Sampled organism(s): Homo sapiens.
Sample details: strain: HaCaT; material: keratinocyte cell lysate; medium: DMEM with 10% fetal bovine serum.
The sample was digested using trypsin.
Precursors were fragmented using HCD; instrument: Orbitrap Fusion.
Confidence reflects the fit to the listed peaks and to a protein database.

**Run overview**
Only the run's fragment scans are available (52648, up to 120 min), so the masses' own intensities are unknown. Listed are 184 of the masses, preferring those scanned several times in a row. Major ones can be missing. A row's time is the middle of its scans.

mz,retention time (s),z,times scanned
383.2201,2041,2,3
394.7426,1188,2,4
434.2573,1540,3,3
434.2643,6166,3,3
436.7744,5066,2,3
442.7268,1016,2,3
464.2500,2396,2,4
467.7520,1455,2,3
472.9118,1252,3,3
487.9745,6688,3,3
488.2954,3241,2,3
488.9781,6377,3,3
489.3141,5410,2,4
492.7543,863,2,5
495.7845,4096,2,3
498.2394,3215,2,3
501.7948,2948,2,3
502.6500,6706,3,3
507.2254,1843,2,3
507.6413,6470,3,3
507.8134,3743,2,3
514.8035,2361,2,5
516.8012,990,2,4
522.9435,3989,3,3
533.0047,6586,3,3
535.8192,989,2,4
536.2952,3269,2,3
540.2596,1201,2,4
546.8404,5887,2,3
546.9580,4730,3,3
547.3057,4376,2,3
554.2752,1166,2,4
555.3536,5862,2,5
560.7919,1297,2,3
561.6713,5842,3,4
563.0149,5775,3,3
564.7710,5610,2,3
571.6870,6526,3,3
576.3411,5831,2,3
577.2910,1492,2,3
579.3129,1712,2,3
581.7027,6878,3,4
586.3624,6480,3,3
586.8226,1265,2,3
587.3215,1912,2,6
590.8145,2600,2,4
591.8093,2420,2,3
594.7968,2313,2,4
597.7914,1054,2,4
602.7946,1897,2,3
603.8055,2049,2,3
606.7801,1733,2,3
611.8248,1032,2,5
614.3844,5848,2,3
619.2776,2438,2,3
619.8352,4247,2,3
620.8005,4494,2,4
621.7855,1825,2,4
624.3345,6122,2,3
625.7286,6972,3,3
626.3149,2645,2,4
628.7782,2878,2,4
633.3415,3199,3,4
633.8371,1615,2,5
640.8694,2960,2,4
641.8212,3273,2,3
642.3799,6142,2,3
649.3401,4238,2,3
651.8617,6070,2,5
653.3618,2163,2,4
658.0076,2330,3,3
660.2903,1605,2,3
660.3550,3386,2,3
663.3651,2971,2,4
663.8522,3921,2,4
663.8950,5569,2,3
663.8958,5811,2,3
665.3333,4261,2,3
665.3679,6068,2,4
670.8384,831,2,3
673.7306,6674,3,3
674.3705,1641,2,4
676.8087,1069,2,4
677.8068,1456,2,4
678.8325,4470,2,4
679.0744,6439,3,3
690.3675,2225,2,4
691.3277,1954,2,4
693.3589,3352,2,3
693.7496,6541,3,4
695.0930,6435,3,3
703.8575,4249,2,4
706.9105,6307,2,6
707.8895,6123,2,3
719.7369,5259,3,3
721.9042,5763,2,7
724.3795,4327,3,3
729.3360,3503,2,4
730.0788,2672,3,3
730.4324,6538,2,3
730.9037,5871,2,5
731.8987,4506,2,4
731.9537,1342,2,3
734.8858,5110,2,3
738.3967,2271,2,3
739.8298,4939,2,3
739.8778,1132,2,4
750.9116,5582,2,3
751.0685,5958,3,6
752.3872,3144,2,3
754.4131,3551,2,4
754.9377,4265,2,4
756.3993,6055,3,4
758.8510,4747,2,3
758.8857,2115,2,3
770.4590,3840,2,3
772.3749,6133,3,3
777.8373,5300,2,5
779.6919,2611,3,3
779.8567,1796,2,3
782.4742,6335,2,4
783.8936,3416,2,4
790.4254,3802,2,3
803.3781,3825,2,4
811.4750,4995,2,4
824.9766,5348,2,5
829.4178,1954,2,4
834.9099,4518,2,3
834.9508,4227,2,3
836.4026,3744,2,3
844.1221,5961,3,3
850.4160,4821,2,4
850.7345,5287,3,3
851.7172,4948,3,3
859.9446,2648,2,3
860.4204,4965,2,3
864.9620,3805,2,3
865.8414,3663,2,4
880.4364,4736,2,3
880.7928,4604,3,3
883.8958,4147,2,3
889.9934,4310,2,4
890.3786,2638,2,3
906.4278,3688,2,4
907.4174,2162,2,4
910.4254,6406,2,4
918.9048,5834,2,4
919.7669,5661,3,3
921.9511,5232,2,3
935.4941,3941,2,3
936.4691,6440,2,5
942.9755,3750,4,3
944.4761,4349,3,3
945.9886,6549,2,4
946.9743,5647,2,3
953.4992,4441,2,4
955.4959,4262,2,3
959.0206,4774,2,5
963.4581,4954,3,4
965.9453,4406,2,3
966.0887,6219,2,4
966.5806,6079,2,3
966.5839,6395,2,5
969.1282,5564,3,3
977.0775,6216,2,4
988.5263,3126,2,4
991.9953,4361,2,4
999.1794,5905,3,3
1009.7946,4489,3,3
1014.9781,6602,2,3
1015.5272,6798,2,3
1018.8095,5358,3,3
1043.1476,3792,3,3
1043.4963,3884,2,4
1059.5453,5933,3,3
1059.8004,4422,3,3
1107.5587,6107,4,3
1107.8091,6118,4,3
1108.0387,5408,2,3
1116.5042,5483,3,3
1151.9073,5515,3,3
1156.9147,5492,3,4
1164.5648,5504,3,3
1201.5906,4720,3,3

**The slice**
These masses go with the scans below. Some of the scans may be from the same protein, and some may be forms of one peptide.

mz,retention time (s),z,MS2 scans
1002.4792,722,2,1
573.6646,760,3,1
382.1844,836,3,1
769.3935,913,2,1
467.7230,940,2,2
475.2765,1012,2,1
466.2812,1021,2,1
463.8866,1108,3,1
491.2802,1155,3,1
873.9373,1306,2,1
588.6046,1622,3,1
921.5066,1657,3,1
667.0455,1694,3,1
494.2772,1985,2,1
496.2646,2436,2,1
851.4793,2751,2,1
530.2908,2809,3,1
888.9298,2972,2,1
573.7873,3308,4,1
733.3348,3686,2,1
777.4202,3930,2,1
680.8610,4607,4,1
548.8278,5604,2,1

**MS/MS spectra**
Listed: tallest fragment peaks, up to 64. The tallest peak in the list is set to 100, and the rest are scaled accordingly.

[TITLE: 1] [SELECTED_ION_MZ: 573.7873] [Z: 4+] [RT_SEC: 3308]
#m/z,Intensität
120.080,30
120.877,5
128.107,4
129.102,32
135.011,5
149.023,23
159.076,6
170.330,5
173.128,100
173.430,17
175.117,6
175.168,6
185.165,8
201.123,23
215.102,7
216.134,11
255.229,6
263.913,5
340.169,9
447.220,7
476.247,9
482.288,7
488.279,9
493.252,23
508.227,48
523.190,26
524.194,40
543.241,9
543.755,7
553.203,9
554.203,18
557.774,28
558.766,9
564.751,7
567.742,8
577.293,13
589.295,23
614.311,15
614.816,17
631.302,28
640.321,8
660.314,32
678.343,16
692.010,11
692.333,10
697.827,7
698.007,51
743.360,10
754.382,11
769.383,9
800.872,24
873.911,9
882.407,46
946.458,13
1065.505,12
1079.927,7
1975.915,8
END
Peak annotations:
* 175.12 = y1 +R
* 493.25 = y8^2
* 557.77 = y9^2 +E
* 614.31 = y10^2 +L
* 743.36 = y12^2 +EE
* 800.87 = y13^2 +D
* 882.41 = y14^2 +Y
* 946.46 = y15^2 +K
* 631.30 = y15^3
* 660.31 = y16^3 +S
* 698.01 = y17^3 +L
* 201.12 = b2 +SI
* 1065.51 = b9
* 173.13 = a2
* 216.13 = internal SK
* 120.08 = immonium F
* 614.82 = y10^2 isotope
Ranked matches:
- SILSKYDEELEGERPHSFR [confident]

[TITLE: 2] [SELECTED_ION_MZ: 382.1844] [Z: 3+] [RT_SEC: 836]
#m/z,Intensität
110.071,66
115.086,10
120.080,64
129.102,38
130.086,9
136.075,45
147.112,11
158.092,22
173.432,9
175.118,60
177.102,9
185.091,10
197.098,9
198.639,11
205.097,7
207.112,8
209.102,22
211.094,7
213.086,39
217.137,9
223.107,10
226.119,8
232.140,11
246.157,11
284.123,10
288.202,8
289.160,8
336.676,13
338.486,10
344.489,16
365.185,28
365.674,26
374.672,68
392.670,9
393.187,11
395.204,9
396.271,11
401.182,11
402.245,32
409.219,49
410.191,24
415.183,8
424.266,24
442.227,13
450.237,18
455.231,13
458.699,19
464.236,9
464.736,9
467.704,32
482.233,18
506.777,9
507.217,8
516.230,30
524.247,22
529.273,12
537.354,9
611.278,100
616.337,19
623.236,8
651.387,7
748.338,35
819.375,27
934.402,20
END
Peak annotations:
* 175.12 = y1 +R
* 246.16 = y2 +A
* 409.22 = y3 +Y
* 524.25 = y4 +D
* 611.28 = y5 +S
* 748.34 = y6 +H
* 374.67 = y6^2
* 819.38 = y7 +A
* 410.19 = y7^2
* 934.40 = y8 +D
* 467.70 = y8^2
* 516.23 = y9^2 +P
* 344.49 = y9^3
* 158.09 = y1-NH3
* 507.22 = y4-NH3
* 401.18 = y7-H2O^2
* 458.70 = y8-H2O^2
* 185.09 = internal PD-CO
* 209.10 = internal AH
* 213.09 = internal PD
* 284.12 = internal PDA
* 110.07 = immonium H
* 136.08 = immonium Y
Ranked matches:
- LPDAHSDYAR [confident]

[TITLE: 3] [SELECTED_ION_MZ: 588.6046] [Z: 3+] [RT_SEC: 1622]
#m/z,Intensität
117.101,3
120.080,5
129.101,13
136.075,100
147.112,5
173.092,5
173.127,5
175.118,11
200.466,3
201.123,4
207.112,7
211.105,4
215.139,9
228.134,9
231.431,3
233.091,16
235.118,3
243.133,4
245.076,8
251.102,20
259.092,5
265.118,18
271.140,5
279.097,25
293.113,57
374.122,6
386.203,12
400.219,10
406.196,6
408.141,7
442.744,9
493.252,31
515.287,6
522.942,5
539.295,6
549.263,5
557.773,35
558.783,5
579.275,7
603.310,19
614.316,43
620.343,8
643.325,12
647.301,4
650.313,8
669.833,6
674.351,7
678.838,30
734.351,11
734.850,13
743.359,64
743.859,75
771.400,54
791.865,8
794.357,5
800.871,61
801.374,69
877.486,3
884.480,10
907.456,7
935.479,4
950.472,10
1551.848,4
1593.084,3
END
Relative to scan 1, the neutral mass is about 528.33 Da lighter. Shared peaks include that scan's y1, y8^2, y9^2, y10^2, y12^2 and y13^2.
Peak annotations:
* 175.12 = y1 +R
* 643.33 = y5
* 400.22 = y6^2 +R
* 493.25 = y8^2 +GE
* 557.77 = y9^2 +E
* 614.32 = y10^2 +L
* 678.84 = y11^2 +E
* 743.36 = y12^2 +E
* 800.87 = y13^2 +D
* 279.10 = b2 +YD
* 408.14 = b3 +E
* 549.26 = y9-NH3^2
* 669.83 = y11-H2O^2
* 734.35 = y12-H2O^2
* 734.85 = y12-NH3^2
* 791.87 = y13-H2O^2
* 251.10 = a2
* 215.14 = internal EL-CO
* 235.12 = internal PH
* 243.13 = internal EL
* 245.08 = internal DE
* 259.09 = internal EE
* 374.12 = internal DEE
* 120.08 = immonium F
* 136.08 = immonium Y
* 743.86 = y12^2 isotope
* 801.37 = y13^2 isotope
Ranked matches:
- YDEELEGERPHSFR [confident]

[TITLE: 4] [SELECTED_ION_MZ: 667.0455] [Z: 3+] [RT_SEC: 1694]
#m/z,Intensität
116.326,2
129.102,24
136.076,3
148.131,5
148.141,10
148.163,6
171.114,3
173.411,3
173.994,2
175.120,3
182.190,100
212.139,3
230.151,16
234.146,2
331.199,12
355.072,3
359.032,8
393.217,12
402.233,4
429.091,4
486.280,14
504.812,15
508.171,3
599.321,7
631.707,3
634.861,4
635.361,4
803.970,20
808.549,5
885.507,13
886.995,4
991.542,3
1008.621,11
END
Peak annotations:
* 234.15 = y2 +SK
* 331.20 = y3 +P
* 402.23 = y4 +A
* 1008.62 = y10
* 504.81 = y10^2
* 803.97 = y16^2
* 885.51 = y17^2 +Y
* 230.15 = b2 +TK
* 393.22 = b3 +Y
* 991.54 = b9
* 129.10 = y1-H2O
* 212.14 = b2-H2O
* 599.32 = internal PTQSGK
* 136.08 = immonium Y
Ranked matches:
- TKYPTQSGKPPLLVSAPSK [probable]

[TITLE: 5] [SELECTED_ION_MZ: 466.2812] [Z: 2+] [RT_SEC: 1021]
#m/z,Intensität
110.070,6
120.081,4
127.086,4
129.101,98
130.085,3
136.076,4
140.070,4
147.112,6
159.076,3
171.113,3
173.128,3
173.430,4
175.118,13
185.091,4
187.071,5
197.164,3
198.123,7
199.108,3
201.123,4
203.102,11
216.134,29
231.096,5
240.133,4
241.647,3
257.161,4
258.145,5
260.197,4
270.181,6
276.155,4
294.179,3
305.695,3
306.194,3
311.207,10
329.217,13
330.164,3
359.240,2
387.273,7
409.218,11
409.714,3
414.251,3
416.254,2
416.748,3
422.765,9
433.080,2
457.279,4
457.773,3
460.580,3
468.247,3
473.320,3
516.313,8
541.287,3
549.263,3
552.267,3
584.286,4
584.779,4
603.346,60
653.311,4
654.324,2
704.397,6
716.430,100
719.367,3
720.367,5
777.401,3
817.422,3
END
Peak annotations:
* 175.12 = y1 +R
* 387.27 = y3 +IV
* 516.31 = y4 +E
* 603.35 = y5 +S
* 716.43 = y6 +L
* 422.77 = y7^2 +K
* 216.13 = b2 +SK
* 329.22 = b3 +L
* 416.25 = b4 +S
* 257.16 = y2-NH3
* 414.25 = y7-NH3^2
* 198.12 = b2-H2O
* 199.11 = b2-NH3
* 311.21 = b3-H2O
* 457.28 = precursor-H2O^2
* 457.77 = precursor-NH3^2
* 173.13 = internal LS-CO
* 201.12 = internal LS
* 330.16 = internal LSE
Ranked matches:
- SKLSEIVR [probable]
- KSLSQQLK [unlikely]
The evidence is split between these peptides.

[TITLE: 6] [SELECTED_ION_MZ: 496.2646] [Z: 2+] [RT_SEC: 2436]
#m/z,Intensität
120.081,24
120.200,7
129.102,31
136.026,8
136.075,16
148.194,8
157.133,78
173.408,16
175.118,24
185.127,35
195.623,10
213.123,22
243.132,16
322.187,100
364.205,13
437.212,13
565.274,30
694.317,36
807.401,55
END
Peak annotations:
* 175.12 = y1 +R
* 322.19 = y2 +F
* 437.21 = y3 +N(deam)
* 565.27 = y4 +Q
* 694.32 = y5 +E
* 807.40 = y6 +L
* 185.13 = b2 +AI
* 157.13 = a2
* 243.13 = internal LE
* 120.08 = immonium F
Ranked matches:
- AILEQN(deam)FR [confident]

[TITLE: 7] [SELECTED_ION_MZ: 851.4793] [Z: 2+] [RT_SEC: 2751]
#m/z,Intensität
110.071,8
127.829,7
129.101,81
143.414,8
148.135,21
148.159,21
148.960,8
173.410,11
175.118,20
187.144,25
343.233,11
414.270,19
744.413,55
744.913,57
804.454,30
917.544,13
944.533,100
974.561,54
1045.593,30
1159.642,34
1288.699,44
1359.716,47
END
Peak annotations:
* 175.12 = y1 +R
* 804.45 = y8
* 917.54 = y9 +L
* 974.56 = y10 +G
* 1045.59 = y11 +A
* 1159.64 = y12 +N
* 1288.70 = y13 +E
* 1359.72 = y14 +A
* 744.41 = y15^2 +K
* 343.23 = b3 +TLK
* 414.27 = b4 +A
* 187.14 = a2
* 744.91 = y15^2 isotope
Ranked matches:
- TLKAENAGLSSTAGLLR [confident]

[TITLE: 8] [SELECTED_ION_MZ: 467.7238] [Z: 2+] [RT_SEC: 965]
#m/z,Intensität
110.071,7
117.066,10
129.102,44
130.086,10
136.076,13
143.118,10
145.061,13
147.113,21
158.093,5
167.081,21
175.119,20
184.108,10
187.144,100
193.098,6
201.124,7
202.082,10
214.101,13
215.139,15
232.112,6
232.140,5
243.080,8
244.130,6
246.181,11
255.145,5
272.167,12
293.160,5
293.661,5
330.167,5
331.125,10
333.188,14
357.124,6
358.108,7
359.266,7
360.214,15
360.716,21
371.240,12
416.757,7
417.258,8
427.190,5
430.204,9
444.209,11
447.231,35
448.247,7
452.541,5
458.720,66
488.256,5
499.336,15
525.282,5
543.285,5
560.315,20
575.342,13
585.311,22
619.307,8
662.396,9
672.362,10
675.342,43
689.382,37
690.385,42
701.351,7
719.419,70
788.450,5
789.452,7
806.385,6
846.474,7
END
Peak annotations:
* 175.12 = y1 +R
* 232.14 = y2 +G
* 333.19 = y3 +T
* 447.23 = y4 +N
* 560.32 = y5 +L
* 675.34 = y6 +D
* 806.39 = y7 +M
* 158.09 = y1-NH3
* 430.20 = y4-NH3
* 543.29 = y5-NH3
* 243.08 = b2-NH3
* 357.12 = b3-H2O
* 358.11 = b3-NH3
* 232.11 = a2
* 458.72 = precursor-H2O^2
* 444.21 = internal DLNT
Ranked matches:
- QMDLNTGR [confident]

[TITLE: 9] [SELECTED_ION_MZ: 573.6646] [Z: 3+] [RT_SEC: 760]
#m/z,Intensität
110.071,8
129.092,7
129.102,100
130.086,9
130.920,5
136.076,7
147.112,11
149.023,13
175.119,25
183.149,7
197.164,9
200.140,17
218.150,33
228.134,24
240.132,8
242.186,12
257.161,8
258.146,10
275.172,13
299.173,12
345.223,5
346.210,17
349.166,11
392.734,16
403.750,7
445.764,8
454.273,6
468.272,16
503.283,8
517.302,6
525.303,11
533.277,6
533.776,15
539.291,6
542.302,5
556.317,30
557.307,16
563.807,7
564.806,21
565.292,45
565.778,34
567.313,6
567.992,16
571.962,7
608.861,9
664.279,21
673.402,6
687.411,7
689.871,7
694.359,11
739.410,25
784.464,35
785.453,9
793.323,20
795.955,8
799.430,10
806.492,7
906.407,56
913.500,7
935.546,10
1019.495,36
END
Peak annotations:
* 147.11 = y1 +K
* 218.15 = y2 +A
* 503.28 = y5 +VAD
* 687.41 = y7 +LA
* 784.46 = y8 +P
* 392.73 = y8^2
* 913.50 = y9 +E
* 689.87 = y13^2
* 739.41 = y14^2 +V
* 795.96 = y15^2 +I
* 242.19 = b2 +KI
* 806.49 = b7
* 403.75 = b7^2
* 935.55 = b8 +E
* 468.27 = b8^2
* 608.86 = b11^2 +PLA
* 129.10 = y1-H2O
* 130.09 = y1-NH3
* 200.14 = y2-H2O
* 556.32 = y6-H2O
* 557.31 = y6-NH3
* 567.99 = precursor-NH3^3
* 567.31 = internal PLAVAD
* 110.07 = immonium H
Ranked matches:
- KIVKEAHEPLAVADAK [confident]

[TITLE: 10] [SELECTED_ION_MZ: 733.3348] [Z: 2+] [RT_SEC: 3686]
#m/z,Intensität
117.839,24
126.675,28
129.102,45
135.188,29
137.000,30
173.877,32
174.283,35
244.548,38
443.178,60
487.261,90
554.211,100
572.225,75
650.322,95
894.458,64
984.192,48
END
Peak annotations:
* 487.26 = y5
* 650.32 = y6 +Y
* 894.46 = y8 +ML
* 443.18 = b4
* 572.23 = b5 +E
* 554.21 = b5-H2O
Ranked matches:
- (pyro)-QTETEMLYGSAPR [probable]

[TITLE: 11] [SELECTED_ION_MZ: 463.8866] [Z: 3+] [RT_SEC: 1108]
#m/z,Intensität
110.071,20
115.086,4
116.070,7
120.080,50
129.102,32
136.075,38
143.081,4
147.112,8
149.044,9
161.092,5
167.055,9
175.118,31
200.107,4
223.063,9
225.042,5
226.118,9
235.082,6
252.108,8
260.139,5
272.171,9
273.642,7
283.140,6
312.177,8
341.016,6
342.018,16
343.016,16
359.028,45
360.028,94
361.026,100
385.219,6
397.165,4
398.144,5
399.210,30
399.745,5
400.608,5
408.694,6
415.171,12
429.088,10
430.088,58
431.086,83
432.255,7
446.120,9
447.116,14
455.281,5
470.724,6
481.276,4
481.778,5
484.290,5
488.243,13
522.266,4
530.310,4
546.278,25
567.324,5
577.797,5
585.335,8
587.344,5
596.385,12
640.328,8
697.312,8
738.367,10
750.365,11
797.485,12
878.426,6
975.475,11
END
Peak annotations:
* 175.12 = y1 +R
* 312.18 = y2 +H
* 399.21 = y3 +S
* 200.11 = y3^2
* 546.28 = y4 +F
* 273.64 = y4^2
* 750.37 = y6 +GF
* 878.43 = y7 +Q
* 975.48 = y8 +P
* 488.24 = y8^2
* 415.17 = b3 +YNH
* 697.31 = b6 +PQG
* 397.17 = b3-H2O
* 398.14 = b3-NH3
* 283.14 = internal PQG
* 110.07 = immonium H
* 120.08 = immonium F
* 136.08 = immonium Y
Ranked matches:
- YNHPQGFFSHR [confident]

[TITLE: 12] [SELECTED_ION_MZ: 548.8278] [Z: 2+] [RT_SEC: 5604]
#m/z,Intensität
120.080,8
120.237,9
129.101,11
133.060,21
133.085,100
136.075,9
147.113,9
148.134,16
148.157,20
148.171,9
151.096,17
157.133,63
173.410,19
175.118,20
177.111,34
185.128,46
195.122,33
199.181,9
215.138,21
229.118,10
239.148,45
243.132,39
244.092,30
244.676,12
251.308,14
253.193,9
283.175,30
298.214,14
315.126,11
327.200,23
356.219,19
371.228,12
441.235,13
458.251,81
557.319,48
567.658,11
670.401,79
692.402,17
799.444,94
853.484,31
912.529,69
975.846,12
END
Peak annotations:
* 175.12 = y1 +R
* 458.25 = y3 +PW
* 557.32 = y4 +V
* 670.40 = y5 +L
* 799.44 = y6 +E
* 912.53 = y7 +L
* 185.13 = b2 +AL
* 298.21 = b3 +L
* 157.13 = a2
* 215.14 = internal LE-CO
* 243.13 = internal LE
* 356.22 = internal LLE
Ranked matches:
- ALLELVPWR [confident]

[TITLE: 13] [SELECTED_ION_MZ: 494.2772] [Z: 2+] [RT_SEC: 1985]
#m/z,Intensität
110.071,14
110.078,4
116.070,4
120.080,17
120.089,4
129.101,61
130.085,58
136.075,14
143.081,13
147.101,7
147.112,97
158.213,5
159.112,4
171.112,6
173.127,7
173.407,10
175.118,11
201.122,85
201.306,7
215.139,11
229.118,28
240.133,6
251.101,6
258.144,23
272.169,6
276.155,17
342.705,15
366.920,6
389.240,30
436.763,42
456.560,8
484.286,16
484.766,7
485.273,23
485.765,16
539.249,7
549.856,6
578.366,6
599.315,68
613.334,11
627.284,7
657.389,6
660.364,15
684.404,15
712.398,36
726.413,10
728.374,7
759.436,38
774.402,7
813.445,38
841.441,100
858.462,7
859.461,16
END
Peak annotations:
* 147.11 = y1 +K
* 276.16 = y2 +E
* 389.24 = y3 +L
* 660.36 = y5 +RD
* 759.44 = y6 +V
* 436.76 = y7^2 +L
* 229.12 = b2 +DL
* 484.29 = b4 +VR
* 599.32 = b5 +D
* 712.40 = b6 +L
* 841.44 = b7 +E
* 129.10 = y1-H2O
* 130.09 = y1-NH3
* 258.14 = y2-H2O
* 201.12 = a2
* 684.40 = a6
* 813.45 = a7
* 485.27 = precursor-H2O^2
* 485.77 = precursor-NH3^2
Ranked matches:
- DLVRDLEK [confident]

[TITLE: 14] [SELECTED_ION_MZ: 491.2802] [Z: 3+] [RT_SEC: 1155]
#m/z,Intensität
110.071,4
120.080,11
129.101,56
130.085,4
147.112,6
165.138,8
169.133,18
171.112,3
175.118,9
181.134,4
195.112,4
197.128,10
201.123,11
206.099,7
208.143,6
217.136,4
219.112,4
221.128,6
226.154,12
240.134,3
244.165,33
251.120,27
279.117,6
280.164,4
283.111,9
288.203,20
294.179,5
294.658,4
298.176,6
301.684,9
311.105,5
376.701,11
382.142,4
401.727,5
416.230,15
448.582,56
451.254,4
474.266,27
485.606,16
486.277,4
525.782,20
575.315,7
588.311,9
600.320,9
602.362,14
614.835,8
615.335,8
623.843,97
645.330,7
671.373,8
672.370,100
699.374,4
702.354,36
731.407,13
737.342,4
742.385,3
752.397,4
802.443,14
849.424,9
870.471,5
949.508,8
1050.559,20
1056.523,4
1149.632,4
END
Peak annotations:
* 175.12 = y1 +R
* 288.20 = y2 +L
* 474.27 = y4 +GE
* 602.36 = y5 +K
* 301.68 = y5^2
* 731.41 = y6 +E
* 802.44 = y7 +A
* 401.73 = y7^2
* 949.51 = y8 +F
* 1050.56 = y9 +T
* 525.78 = y9^2
* 1149.63 = y10 +V
* 575.32 = y10^2
* 623.84 = y11^2 +P
* 416.23 = y11^3
* 672.37 = y12^2 +P
* 448.58 = y12^3
* 226.15 = b2 +KP
* 870.47 = b8
* 614.84 = y11-H2O^2
* 615.34 = y11-NH3^2
* 208.14 = b2-H2O
* 485.61 = precursor-NH3^3
* 169.13 = internal PV-CO
* 195.11 = internal PP
* 197.13 = internal PV
* 201.12 = internal VT
* 219.11 = internal FA
* 280.16 = internal PVT-H2O
* 294.18 = internal PPV
* 298.18 = internal PVT
* 120.08 = immonium F
Ranked matches:
- KPPVTFAEKGELR [confident]

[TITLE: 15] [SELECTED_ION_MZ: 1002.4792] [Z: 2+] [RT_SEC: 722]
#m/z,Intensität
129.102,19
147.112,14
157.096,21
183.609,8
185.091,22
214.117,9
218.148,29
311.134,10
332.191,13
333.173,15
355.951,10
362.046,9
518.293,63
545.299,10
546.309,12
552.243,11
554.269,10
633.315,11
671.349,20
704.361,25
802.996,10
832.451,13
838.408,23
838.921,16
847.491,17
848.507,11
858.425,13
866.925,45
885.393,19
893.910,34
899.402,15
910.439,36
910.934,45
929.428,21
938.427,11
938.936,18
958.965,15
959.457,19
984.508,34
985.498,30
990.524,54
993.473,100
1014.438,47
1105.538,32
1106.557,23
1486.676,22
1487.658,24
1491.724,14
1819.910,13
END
Peak annotations:
* 147.11 = y1 +K
* 218.15 = y2 +A
* 333.17 = y3 +D
* 518.29 = y5 +GK
* 633.32 = y6 +D
* 704.36 = y7 +A
* 832.45 = y8 +K
* 990.52 = y10 +GT
* 1105.54 = y11 +N(deam)
* 1491.72 = y15
* 838.41 = y17^2 +PS
* 866.93 = y18^2 +G
* 910.44 = y19^2 +S
* 958.97 = y20^2 +P
* 185.09 = b2 +SP
* 899.40 = b10
* 1014.44 = b11 +N(deam)
* 1486.68 = b16
* 893.91 = b19^2 +GKD
* 929.43 = b20^2 +A
* 129.10 = y1-H2O
* 311.13 = b4-H2O
* 552.24 = b7-H2O
* 885.39 = b19-NH3^2
* 157.10 = a2
* 993.47 = precursor-H2O^2
* 910.93 = y19^2 isotope
Ranked matches:
- SPSGPSGSLEN(deam)GTKADGKDAK [confident]

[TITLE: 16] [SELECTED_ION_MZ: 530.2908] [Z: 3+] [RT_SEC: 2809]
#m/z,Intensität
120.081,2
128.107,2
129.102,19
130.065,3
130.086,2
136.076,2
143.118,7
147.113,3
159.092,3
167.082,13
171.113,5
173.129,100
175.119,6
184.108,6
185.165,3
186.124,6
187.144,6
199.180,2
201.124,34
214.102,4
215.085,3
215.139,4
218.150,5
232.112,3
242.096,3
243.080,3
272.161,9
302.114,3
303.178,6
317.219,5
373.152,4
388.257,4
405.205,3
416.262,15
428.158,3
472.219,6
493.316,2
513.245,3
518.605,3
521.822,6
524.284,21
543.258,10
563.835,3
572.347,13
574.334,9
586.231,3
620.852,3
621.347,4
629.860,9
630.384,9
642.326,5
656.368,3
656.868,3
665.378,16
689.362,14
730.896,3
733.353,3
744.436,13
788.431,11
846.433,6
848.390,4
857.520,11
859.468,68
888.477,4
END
Peak annotations:
* 175.12 = y1 +R
* 303.18 = y2 +Q
* 416.26 = y3 +L
* 744.44 = y6 +NTL
* 857.52 = y7 +L
* 493.32 = y8^2 +K
* 521.82 = y9^2 +G
* 572.35 = y10^2 +T
* 629.86 = y11^2 +D
* 665.38 = y12^2 +A
* 730.90 = y13^2 +M
* 563.84 = y10-NH3^2
* 620.85 = y11-H2O^2
* 621.35 = y11-NH3^2
* 656.37 = y12-H2O^2
* 656.87 = y12-NH3^2
* 242.10 = b2-H2O
* 243.08 = b2-NH3
* 428.16 = b4-H2O
* 586.23 = b6-H2O
* 232.11 = a2
* 524.28 = precursor-H2O^3
Ranked matches:
- QMADTGKLNTLLQR [probable]

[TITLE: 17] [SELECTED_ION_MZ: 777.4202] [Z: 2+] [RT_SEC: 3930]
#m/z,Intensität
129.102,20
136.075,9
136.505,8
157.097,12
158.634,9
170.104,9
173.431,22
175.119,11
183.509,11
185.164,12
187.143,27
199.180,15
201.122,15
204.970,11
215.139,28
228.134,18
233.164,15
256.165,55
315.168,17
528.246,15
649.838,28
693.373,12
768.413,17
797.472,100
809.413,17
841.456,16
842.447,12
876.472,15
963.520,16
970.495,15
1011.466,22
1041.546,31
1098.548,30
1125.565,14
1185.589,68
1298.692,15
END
Peak annotations:
* 175.12 = y1 +R
* 528.25 = y4 +EHS
* 841.46 = y7 +SLL
* 970.50 = y8 +E
* 1041.55 = y9 +A
* 1098.55 = y10 +G
* 1185.59 = y11 +S
* 1298.69 = y12 +L
* 649.84 = y12^2
* 157.10 = b2 +GV
* 256.17 = b3 +V
* 129.10 = a2
* 768.41 = precursor-H2O^2
* 201.12 = internal LS
Ranked matches:
- GVVLSGAESLLEHSR [confident]

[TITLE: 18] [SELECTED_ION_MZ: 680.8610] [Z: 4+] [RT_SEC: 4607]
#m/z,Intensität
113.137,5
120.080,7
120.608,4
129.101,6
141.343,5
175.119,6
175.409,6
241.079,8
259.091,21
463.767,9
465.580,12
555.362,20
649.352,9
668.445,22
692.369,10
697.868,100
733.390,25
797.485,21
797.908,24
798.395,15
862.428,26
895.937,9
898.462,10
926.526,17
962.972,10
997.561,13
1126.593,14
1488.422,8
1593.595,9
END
Peak annotations:
* 175.12 = y1 +R
* 649.35 = y11^2
* 697.87 = y12^2 +P
* 465.58 = y12^3
* 733.39 = y13^2 +A
* 797.91 = y14^2 +E
* 862.43 = y15^2 +E
* 555.36 = b5
* 668.45 = b6 +I
* 797.49 = b7 +E
* 926.53 = b8 +E
* 463.77 = b8^2
* 997.56 = b9 +A
* 1126.59 = b10 +E
* 898.46 = y7-H2O
* 241.08 = internal EE-H2O
* 259.09 = internal EE
Ranked matches:
- RLTAIIEEAEEAPGARPQLQDAWR [probable]

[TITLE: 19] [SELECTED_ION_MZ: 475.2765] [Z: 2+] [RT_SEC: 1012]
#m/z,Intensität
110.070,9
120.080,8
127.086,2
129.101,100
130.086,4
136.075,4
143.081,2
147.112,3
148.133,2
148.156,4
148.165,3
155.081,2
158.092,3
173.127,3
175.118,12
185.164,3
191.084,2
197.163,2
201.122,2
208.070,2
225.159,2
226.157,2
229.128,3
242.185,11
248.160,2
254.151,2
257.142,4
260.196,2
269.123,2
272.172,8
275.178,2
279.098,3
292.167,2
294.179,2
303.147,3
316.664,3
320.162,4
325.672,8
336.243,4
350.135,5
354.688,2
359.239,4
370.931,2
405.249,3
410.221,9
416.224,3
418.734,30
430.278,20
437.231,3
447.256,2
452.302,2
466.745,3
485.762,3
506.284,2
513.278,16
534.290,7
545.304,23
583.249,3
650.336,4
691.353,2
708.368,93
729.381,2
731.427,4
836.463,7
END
Peak annotations:
* 175.12 = y1 +R
* 359.24 = y3 +IA
* 430.28 = y4 +A
* 545.30 = y5 +D
* 708.37 = y6 +Y
* 354.69 = y6^2
* 836.46 = y7 +K
* 418.73 = y7^2
* 242.19 = b2 +IK
* 405.25 = b3 +Y
* 158.09 = y1-NH3
* 229.13 = y2-NH3
* 410.22 = y7-NH3^2
* 225.16 = b2-NH3
* 279.10 = internal YD
* 292.17 = internal KY
* 350.14 = internal YDA
* 136.08 = immonium Y
Ranked matches:
- IKYDAIAR [confident]

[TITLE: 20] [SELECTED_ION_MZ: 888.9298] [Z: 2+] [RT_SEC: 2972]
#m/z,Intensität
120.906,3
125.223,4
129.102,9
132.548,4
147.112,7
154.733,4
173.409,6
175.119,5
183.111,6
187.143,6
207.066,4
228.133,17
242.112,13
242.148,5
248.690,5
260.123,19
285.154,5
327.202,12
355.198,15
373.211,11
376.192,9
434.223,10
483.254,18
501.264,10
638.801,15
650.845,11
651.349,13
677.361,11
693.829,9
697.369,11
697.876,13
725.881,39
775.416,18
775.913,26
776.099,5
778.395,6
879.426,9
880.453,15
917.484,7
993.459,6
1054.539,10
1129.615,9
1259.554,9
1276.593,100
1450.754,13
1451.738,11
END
Peak annotations:
* 175.12 = y1 +R
* 376.19 = y3 +NS
* 677.36 = y6 +STL
* 879.43 = y8 +SD
* 993.46 = y9 +N
* 1276.59 = y11 +PW
* 638.80 = y11^2
* 260.12 = b3 +TGT
* 373.21 = b4 +L
* 501.26 = b5 +Q
* 1259.55 = y11-NH3
* 693.83 = y12-H2O^2
* 242.11 = b3-H2O
* 355.20 = b4-H2O
* 483.25 = b5-H2O
* 228.13 = internal LN
* 242.15 = internal LQ
Ranked matches:
- TGTLQPWNSDSTLNSR [confident]

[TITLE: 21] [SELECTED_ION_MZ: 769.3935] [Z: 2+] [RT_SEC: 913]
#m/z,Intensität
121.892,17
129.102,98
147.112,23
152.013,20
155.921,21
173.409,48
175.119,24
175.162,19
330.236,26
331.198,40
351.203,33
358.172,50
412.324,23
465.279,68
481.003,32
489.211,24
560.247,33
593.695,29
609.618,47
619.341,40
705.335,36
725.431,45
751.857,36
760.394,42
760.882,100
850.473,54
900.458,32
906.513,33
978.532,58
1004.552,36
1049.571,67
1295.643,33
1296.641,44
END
Peak annotations:
* 147.11 = y1 +K
* 331.20 = y3 +PS
* 850.47 = y7
* 978.53 = y8 +Q
* 1049.57 = y9 +A
* 1295.64 = y11 +DM
* 358.17 = b4
* 489.21 = b5 +M
* 560.25 = b6 +A
* 129.10 = y1-H2O
* 760.39 = precursor-H2O^2
* 760.88 = precursor-NH3^2
* 1296.64 = y11 isotope
Ranked matches:
- GGKDMAQSIYRPSK [confident]

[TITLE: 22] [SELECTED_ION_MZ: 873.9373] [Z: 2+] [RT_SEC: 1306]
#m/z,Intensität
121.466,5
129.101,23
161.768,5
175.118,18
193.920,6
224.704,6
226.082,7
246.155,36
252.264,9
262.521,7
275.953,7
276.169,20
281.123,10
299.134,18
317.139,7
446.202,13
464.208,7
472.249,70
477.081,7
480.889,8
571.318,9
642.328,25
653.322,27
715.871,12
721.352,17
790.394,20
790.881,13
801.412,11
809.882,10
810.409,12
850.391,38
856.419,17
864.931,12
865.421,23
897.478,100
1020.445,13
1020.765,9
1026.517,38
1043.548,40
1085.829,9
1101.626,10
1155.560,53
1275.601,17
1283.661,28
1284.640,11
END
Peak annotations:
* 175.12 = y1 +R
* 246.16 = y2 +A
* 472.25 = y4 +PE
* 571.32 = y5 +V
* 897.48 = y8 +PQT
* 1026.52 = y9 +E
* 1155.56 = y10 +E
* 1283.66 = y11 +K
* 642.33 = y11^2
* 715.87 = y12^2 +F
* 317.14 = b4
* 464.21 = b5 +F
* 721.35 = b7 +KE
* 850.39 = b8 +E
* 1275.60 = b12
* 299.13 = b4-H2O
* 446.20 = b5-H2O
* 864.93 = precursor-H2O^2
* 865.42 = precursor-NH3^2
* 276.17 = internal FK
Ranked matches:
- GASTFKEEPQTVPEAR [confident]

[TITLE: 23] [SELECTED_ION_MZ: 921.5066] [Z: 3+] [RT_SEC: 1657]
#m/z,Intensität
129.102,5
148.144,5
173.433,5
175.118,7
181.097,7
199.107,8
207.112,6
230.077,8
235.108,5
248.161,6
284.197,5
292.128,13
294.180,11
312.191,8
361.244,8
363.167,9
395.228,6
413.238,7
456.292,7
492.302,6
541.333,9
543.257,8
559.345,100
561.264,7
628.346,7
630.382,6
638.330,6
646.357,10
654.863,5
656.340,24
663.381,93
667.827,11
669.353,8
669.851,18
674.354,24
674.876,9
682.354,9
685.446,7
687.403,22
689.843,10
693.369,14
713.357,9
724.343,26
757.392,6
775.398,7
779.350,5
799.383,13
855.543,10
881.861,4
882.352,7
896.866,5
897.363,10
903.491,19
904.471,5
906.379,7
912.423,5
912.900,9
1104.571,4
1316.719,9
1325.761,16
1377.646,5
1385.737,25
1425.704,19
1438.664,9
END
Peak annotations: none made
Ranked matches: no reliable match

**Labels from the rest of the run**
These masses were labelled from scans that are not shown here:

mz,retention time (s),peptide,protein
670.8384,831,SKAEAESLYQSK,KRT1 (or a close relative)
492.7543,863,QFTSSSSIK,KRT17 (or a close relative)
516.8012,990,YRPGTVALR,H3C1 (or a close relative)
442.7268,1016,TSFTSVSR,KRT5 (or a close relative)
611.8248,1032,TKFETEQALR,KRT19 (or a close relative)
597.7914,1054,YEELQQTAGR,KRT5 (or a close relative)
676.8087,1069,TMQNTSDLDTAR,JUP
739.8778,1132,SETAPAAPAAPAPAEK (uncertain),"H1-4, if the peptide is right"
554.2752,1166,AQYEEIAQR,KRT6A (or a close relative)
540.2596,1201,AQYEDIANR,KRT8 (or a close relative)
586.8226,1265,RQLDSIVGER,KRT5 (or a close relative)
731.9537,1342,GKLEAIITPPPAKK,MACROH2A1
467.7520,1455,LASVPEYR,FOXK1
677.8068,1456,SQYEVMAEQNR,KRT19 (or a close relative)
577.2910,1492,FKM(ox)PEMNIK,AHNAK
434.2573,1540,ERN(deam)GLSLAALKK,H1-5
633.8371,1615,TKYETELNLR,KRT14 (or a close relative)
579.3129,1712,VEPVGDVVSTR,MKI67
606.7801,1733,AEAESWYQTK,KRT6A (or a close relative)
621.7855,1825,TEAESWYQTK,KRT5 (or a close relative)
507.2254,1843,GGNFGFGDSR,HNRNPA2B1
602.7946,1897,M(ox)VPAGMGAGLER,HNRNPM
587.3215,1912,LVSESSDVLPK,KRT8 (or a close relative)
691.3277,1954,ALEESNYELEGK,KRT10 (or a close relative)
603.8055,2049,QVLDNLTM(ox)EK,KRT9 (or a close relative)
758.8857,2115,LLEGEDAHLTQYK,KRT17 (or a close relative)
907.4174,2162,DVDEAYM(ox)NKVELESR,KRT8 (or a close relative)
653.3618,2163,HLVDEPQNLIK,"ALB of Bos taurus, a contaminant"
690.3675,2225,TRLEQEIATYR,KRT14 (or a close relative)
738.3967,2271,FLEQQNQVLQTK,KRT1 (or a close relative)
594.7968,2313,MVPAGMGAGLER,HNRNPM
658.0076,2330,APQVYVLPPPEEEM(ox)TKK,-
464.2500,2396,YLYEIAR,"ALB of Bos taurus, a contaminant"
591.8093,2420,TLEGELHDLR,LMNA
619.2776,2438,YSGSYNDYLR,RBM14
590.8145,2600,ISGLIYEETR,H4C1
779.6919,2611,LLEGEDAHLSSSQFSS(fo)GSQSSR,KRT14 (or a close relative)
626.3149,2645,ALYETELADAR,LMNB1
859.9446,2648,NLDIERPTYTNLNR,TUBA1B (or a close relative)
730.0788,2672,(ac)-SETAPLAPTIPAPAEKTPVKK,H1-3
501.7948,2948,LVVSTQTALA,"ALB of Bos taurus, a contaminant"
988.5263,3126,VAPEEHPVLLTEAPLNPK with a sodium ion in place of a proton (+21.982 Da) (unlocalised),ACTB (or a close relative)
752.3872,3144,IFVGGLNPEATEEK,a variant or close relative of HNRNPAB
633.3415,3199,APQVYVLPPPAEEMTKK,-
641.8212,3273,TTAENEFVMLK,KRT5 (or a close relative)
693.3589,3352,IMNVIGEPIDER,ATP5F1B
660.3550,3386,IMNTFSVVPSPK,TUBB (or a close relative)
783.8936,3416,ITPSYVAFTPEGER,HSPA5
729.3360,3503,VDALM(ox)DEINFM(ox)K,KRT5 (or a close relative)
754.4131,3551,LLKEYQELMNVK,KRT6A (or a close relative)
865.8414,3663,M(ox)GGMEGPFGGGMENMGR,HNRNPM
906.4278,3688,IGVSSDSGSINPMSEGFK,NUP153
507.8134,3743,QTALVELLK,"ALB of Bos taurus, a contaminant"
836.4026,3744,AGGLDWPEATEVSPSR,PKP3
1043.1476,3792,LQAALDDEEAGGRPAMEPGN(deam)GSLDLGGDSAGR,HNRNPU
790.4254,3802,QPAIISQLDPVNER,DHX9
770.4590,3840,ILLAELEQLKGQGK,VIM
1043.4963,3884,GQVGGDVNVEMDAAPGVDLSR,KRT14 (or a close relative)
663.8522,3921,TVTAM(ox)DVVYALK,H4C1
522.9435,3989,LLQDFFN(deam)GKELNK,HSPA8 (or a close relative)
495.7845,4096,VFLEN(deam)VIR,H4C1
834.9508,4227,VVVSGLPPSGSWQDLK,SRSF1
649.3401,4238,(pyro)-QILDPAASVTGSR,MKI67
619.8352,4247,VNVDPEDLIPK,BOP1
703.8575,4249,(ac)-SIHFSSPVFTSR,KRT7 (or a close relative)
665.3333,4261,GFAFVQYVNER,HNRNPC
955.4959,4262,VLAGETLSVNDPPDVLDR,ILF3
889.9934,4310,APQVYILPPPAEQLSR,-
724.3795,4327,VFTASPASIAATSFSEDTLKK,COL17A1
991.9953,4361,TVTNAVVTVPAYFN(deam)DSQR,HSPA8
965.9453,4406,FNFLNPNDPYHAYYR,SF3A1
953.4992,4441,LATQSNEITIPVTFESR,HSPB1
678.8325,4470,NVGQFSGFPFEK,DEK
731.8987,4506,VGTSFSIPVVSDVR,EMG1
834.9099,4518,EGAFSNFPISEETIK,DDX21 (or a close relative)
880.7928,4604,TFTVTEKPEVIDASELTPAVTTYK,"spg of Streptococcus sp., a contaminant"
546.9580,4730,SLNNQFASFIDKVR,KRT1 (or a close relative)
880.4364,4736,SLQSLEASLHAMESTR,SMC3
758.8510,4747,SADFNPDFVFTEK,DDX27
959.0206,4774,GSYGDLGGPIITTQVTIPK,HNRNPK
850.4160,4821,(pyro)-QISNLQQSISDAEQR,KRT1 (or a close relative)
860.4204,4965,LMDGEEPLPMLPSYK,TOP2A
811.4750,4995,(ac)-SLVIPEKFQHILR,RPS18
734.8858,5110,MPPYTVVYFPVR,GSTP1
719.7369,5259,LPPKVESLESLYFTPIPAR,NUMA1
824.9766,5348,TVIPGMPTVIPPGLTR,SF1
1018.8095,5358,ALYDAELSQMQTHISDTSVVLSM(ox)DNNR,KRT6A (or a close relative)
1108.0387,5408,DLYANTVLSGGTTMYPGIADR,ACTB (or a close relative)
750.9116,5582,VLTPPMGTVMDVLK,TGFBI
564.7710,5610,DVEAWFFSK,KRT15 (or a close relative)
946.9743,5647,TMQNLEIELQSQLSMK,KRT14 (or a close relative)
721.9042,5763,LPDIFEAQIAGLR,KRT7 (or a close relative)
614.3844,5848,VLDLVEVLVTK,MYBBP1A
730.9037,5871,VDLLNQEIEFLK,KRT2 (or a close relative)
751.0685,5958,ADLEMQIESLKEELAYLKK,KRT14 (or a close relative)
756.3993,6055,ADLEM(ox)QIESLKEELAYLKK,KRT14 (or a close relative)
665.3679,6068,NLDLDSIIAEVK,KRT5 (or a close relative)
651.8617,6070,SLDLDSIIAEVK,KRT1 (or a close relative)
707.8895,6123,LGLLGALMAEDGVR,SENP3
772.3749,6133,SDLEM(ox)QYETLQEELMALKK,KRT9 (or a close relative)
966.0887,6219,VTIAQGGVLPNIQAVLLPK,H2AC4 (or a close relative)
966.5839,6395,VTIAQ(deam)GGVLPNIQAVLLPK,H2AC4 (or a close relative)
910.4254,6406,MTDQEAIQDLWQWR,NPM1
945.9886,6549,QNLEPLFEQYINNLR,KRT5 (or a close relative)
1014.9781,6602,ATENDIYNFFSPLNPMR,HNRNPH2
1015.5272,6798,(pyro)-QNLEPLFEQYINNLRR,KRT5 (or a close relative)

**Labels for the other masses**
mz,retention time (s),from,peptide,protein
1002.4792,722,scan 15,SPSGPSGSLEN(deam)GTKADGKDAK,TRIM29
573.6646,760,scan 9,KIVKEAHEPLAVADAK,NOP58
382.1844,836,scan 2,LPDAHSDYAR,RBM14
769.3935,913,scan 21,GGKDMAQSIYRPSK,SNW1
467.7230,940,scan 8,QMDLNTGR,BMS1
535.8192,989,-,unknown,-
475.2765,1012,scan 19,IKYDAIAR,SNW1
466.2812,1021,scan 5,SKLSEIVR,-
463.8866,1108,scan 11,YNHPQGFFSHR,THOC5
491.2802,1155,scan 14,KPPVTFAEKGELR,TRIM29
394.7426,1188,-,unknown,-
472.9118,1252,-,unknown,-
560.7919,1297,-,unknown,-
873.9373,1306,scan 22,GASTFKEEPQTVPEAR,JUNB
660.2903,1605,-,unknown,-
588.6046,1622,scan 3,YDEELEGERPHSFR,SART1
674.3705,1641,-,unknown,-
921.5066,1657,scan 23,unknown,-
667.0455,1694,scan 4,TKYPTQSGKPPLLVSAPSK,DDX24
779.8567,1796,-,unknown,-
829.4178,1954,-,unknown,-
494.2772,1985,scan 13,DLVRDLEK,TRIM29
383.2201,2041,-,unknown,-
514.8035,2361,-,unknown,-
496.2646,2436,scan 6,AILEQN(deam)FR,TRIM29
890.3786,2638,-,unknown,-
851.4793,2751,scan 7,TLKAENAGLSSTAGLLR,JUNB
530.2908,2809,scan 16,QMADTGKLNTLLQR,HNRNPU
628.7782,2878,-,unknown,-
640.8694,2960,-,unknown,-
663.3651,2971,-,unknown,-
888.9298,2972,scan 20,TGTLQPWNSDSTLNSR,RACGAP1
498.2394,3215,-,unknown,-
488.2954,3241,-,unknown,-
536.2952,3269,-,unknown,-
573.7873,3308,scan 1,SILSKYDEELEGERPHSFR,SART1
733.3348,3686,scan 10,(pyro)-QTETEMLYGSAPR,PRC1
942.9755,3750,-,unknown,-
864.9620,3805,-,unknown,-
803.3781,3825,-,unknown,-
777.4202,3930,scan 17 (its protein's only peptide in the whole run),GVVLSGAESLLEHSR,KIAA1671 (rests on one peptide)
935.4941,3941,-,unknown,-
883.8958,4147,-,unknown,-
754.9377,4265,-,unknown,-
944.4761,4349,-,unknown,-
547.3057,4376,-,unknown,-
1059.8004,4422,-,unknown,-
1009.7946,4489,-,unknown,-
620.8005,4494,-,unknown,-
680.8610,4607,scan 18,RLTAIIEEAEEAPGARPQLQDAWR,EPPK1
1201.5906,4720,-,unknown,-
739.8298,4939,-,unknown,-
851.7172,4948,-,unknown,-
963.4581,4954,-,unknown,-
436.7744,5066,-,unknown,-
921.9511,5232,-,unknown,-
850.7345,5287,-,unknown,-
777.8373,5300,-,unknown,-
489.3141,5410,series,"probably a PEG-type polymer or detergent, in a series with steps of C2H4O",-
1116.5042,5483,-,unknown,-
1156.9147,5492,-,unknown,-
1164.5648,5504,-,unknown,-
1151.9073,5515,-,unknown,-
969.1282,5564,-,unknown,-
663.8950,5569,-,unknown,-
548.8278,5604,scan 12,ALLELVPWR,MACF1 (or a close relative)
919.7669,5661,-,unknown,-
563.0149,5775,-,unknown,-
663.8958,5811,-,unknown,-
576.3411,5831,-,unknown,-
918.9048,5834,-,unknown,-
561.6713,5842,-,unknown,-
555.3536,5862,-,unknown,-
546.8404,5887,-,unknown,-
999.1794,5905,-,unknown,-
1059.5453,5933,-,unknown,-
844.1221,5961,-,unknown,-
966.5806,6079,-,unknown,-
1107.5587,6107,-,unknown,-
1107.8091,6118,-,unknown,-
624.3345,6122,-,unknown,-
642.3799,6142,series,"probably a PEG-type polymer or detergent, in a series with steps of C2H4O",-
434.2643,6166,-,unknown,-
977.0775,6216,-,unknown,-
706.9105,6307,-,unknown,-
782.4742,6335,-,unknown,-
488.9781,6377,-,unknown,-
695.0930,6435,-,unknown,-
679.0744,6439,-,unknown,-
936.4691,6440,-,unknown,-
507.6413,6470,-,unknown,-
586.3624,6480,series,"probably a PEG-type polymer or detergent, in a series with steps of C2H4O",-
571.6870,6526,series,"probably a PEG-type polymer or detergent, in a series with steps of C2H4O",-
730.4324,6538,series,"probably a PEG-type polymer or detergent, in a series with steps of C2H4O",-
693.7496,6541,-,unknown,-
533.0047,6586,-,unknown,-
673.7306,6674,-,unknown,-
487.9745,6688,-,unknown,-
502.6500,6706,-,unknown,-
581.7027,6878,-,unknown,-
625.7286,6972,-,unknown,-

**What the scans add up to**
- Scans 1 and 3: 2 peptides of U4/U6.U5 tri-snRNP-associated protein 1 (SART1, O43290). These scans cover residues 332-350 of its 800 residues.
- Scans 6, 13, 14 and 15: 4 peptides of Tripartite motif-containing protein 29 (TRIM29, Q14134). These scans cover residues 21-41, 116-128 and 308-323 of its 588 residues.
- Scans 7 and 22: 2 peptides of Transcription factor JunB (JUNB, P17275). These scans cover residues 235-250 and 302-318 of its 347 residues.
- Scans 19 and 21: 2 peptides of SNW domain-containing protein 1 (SNW1, Q13573). These scans cover residues 96-103 and 439-452 of its 536 residues.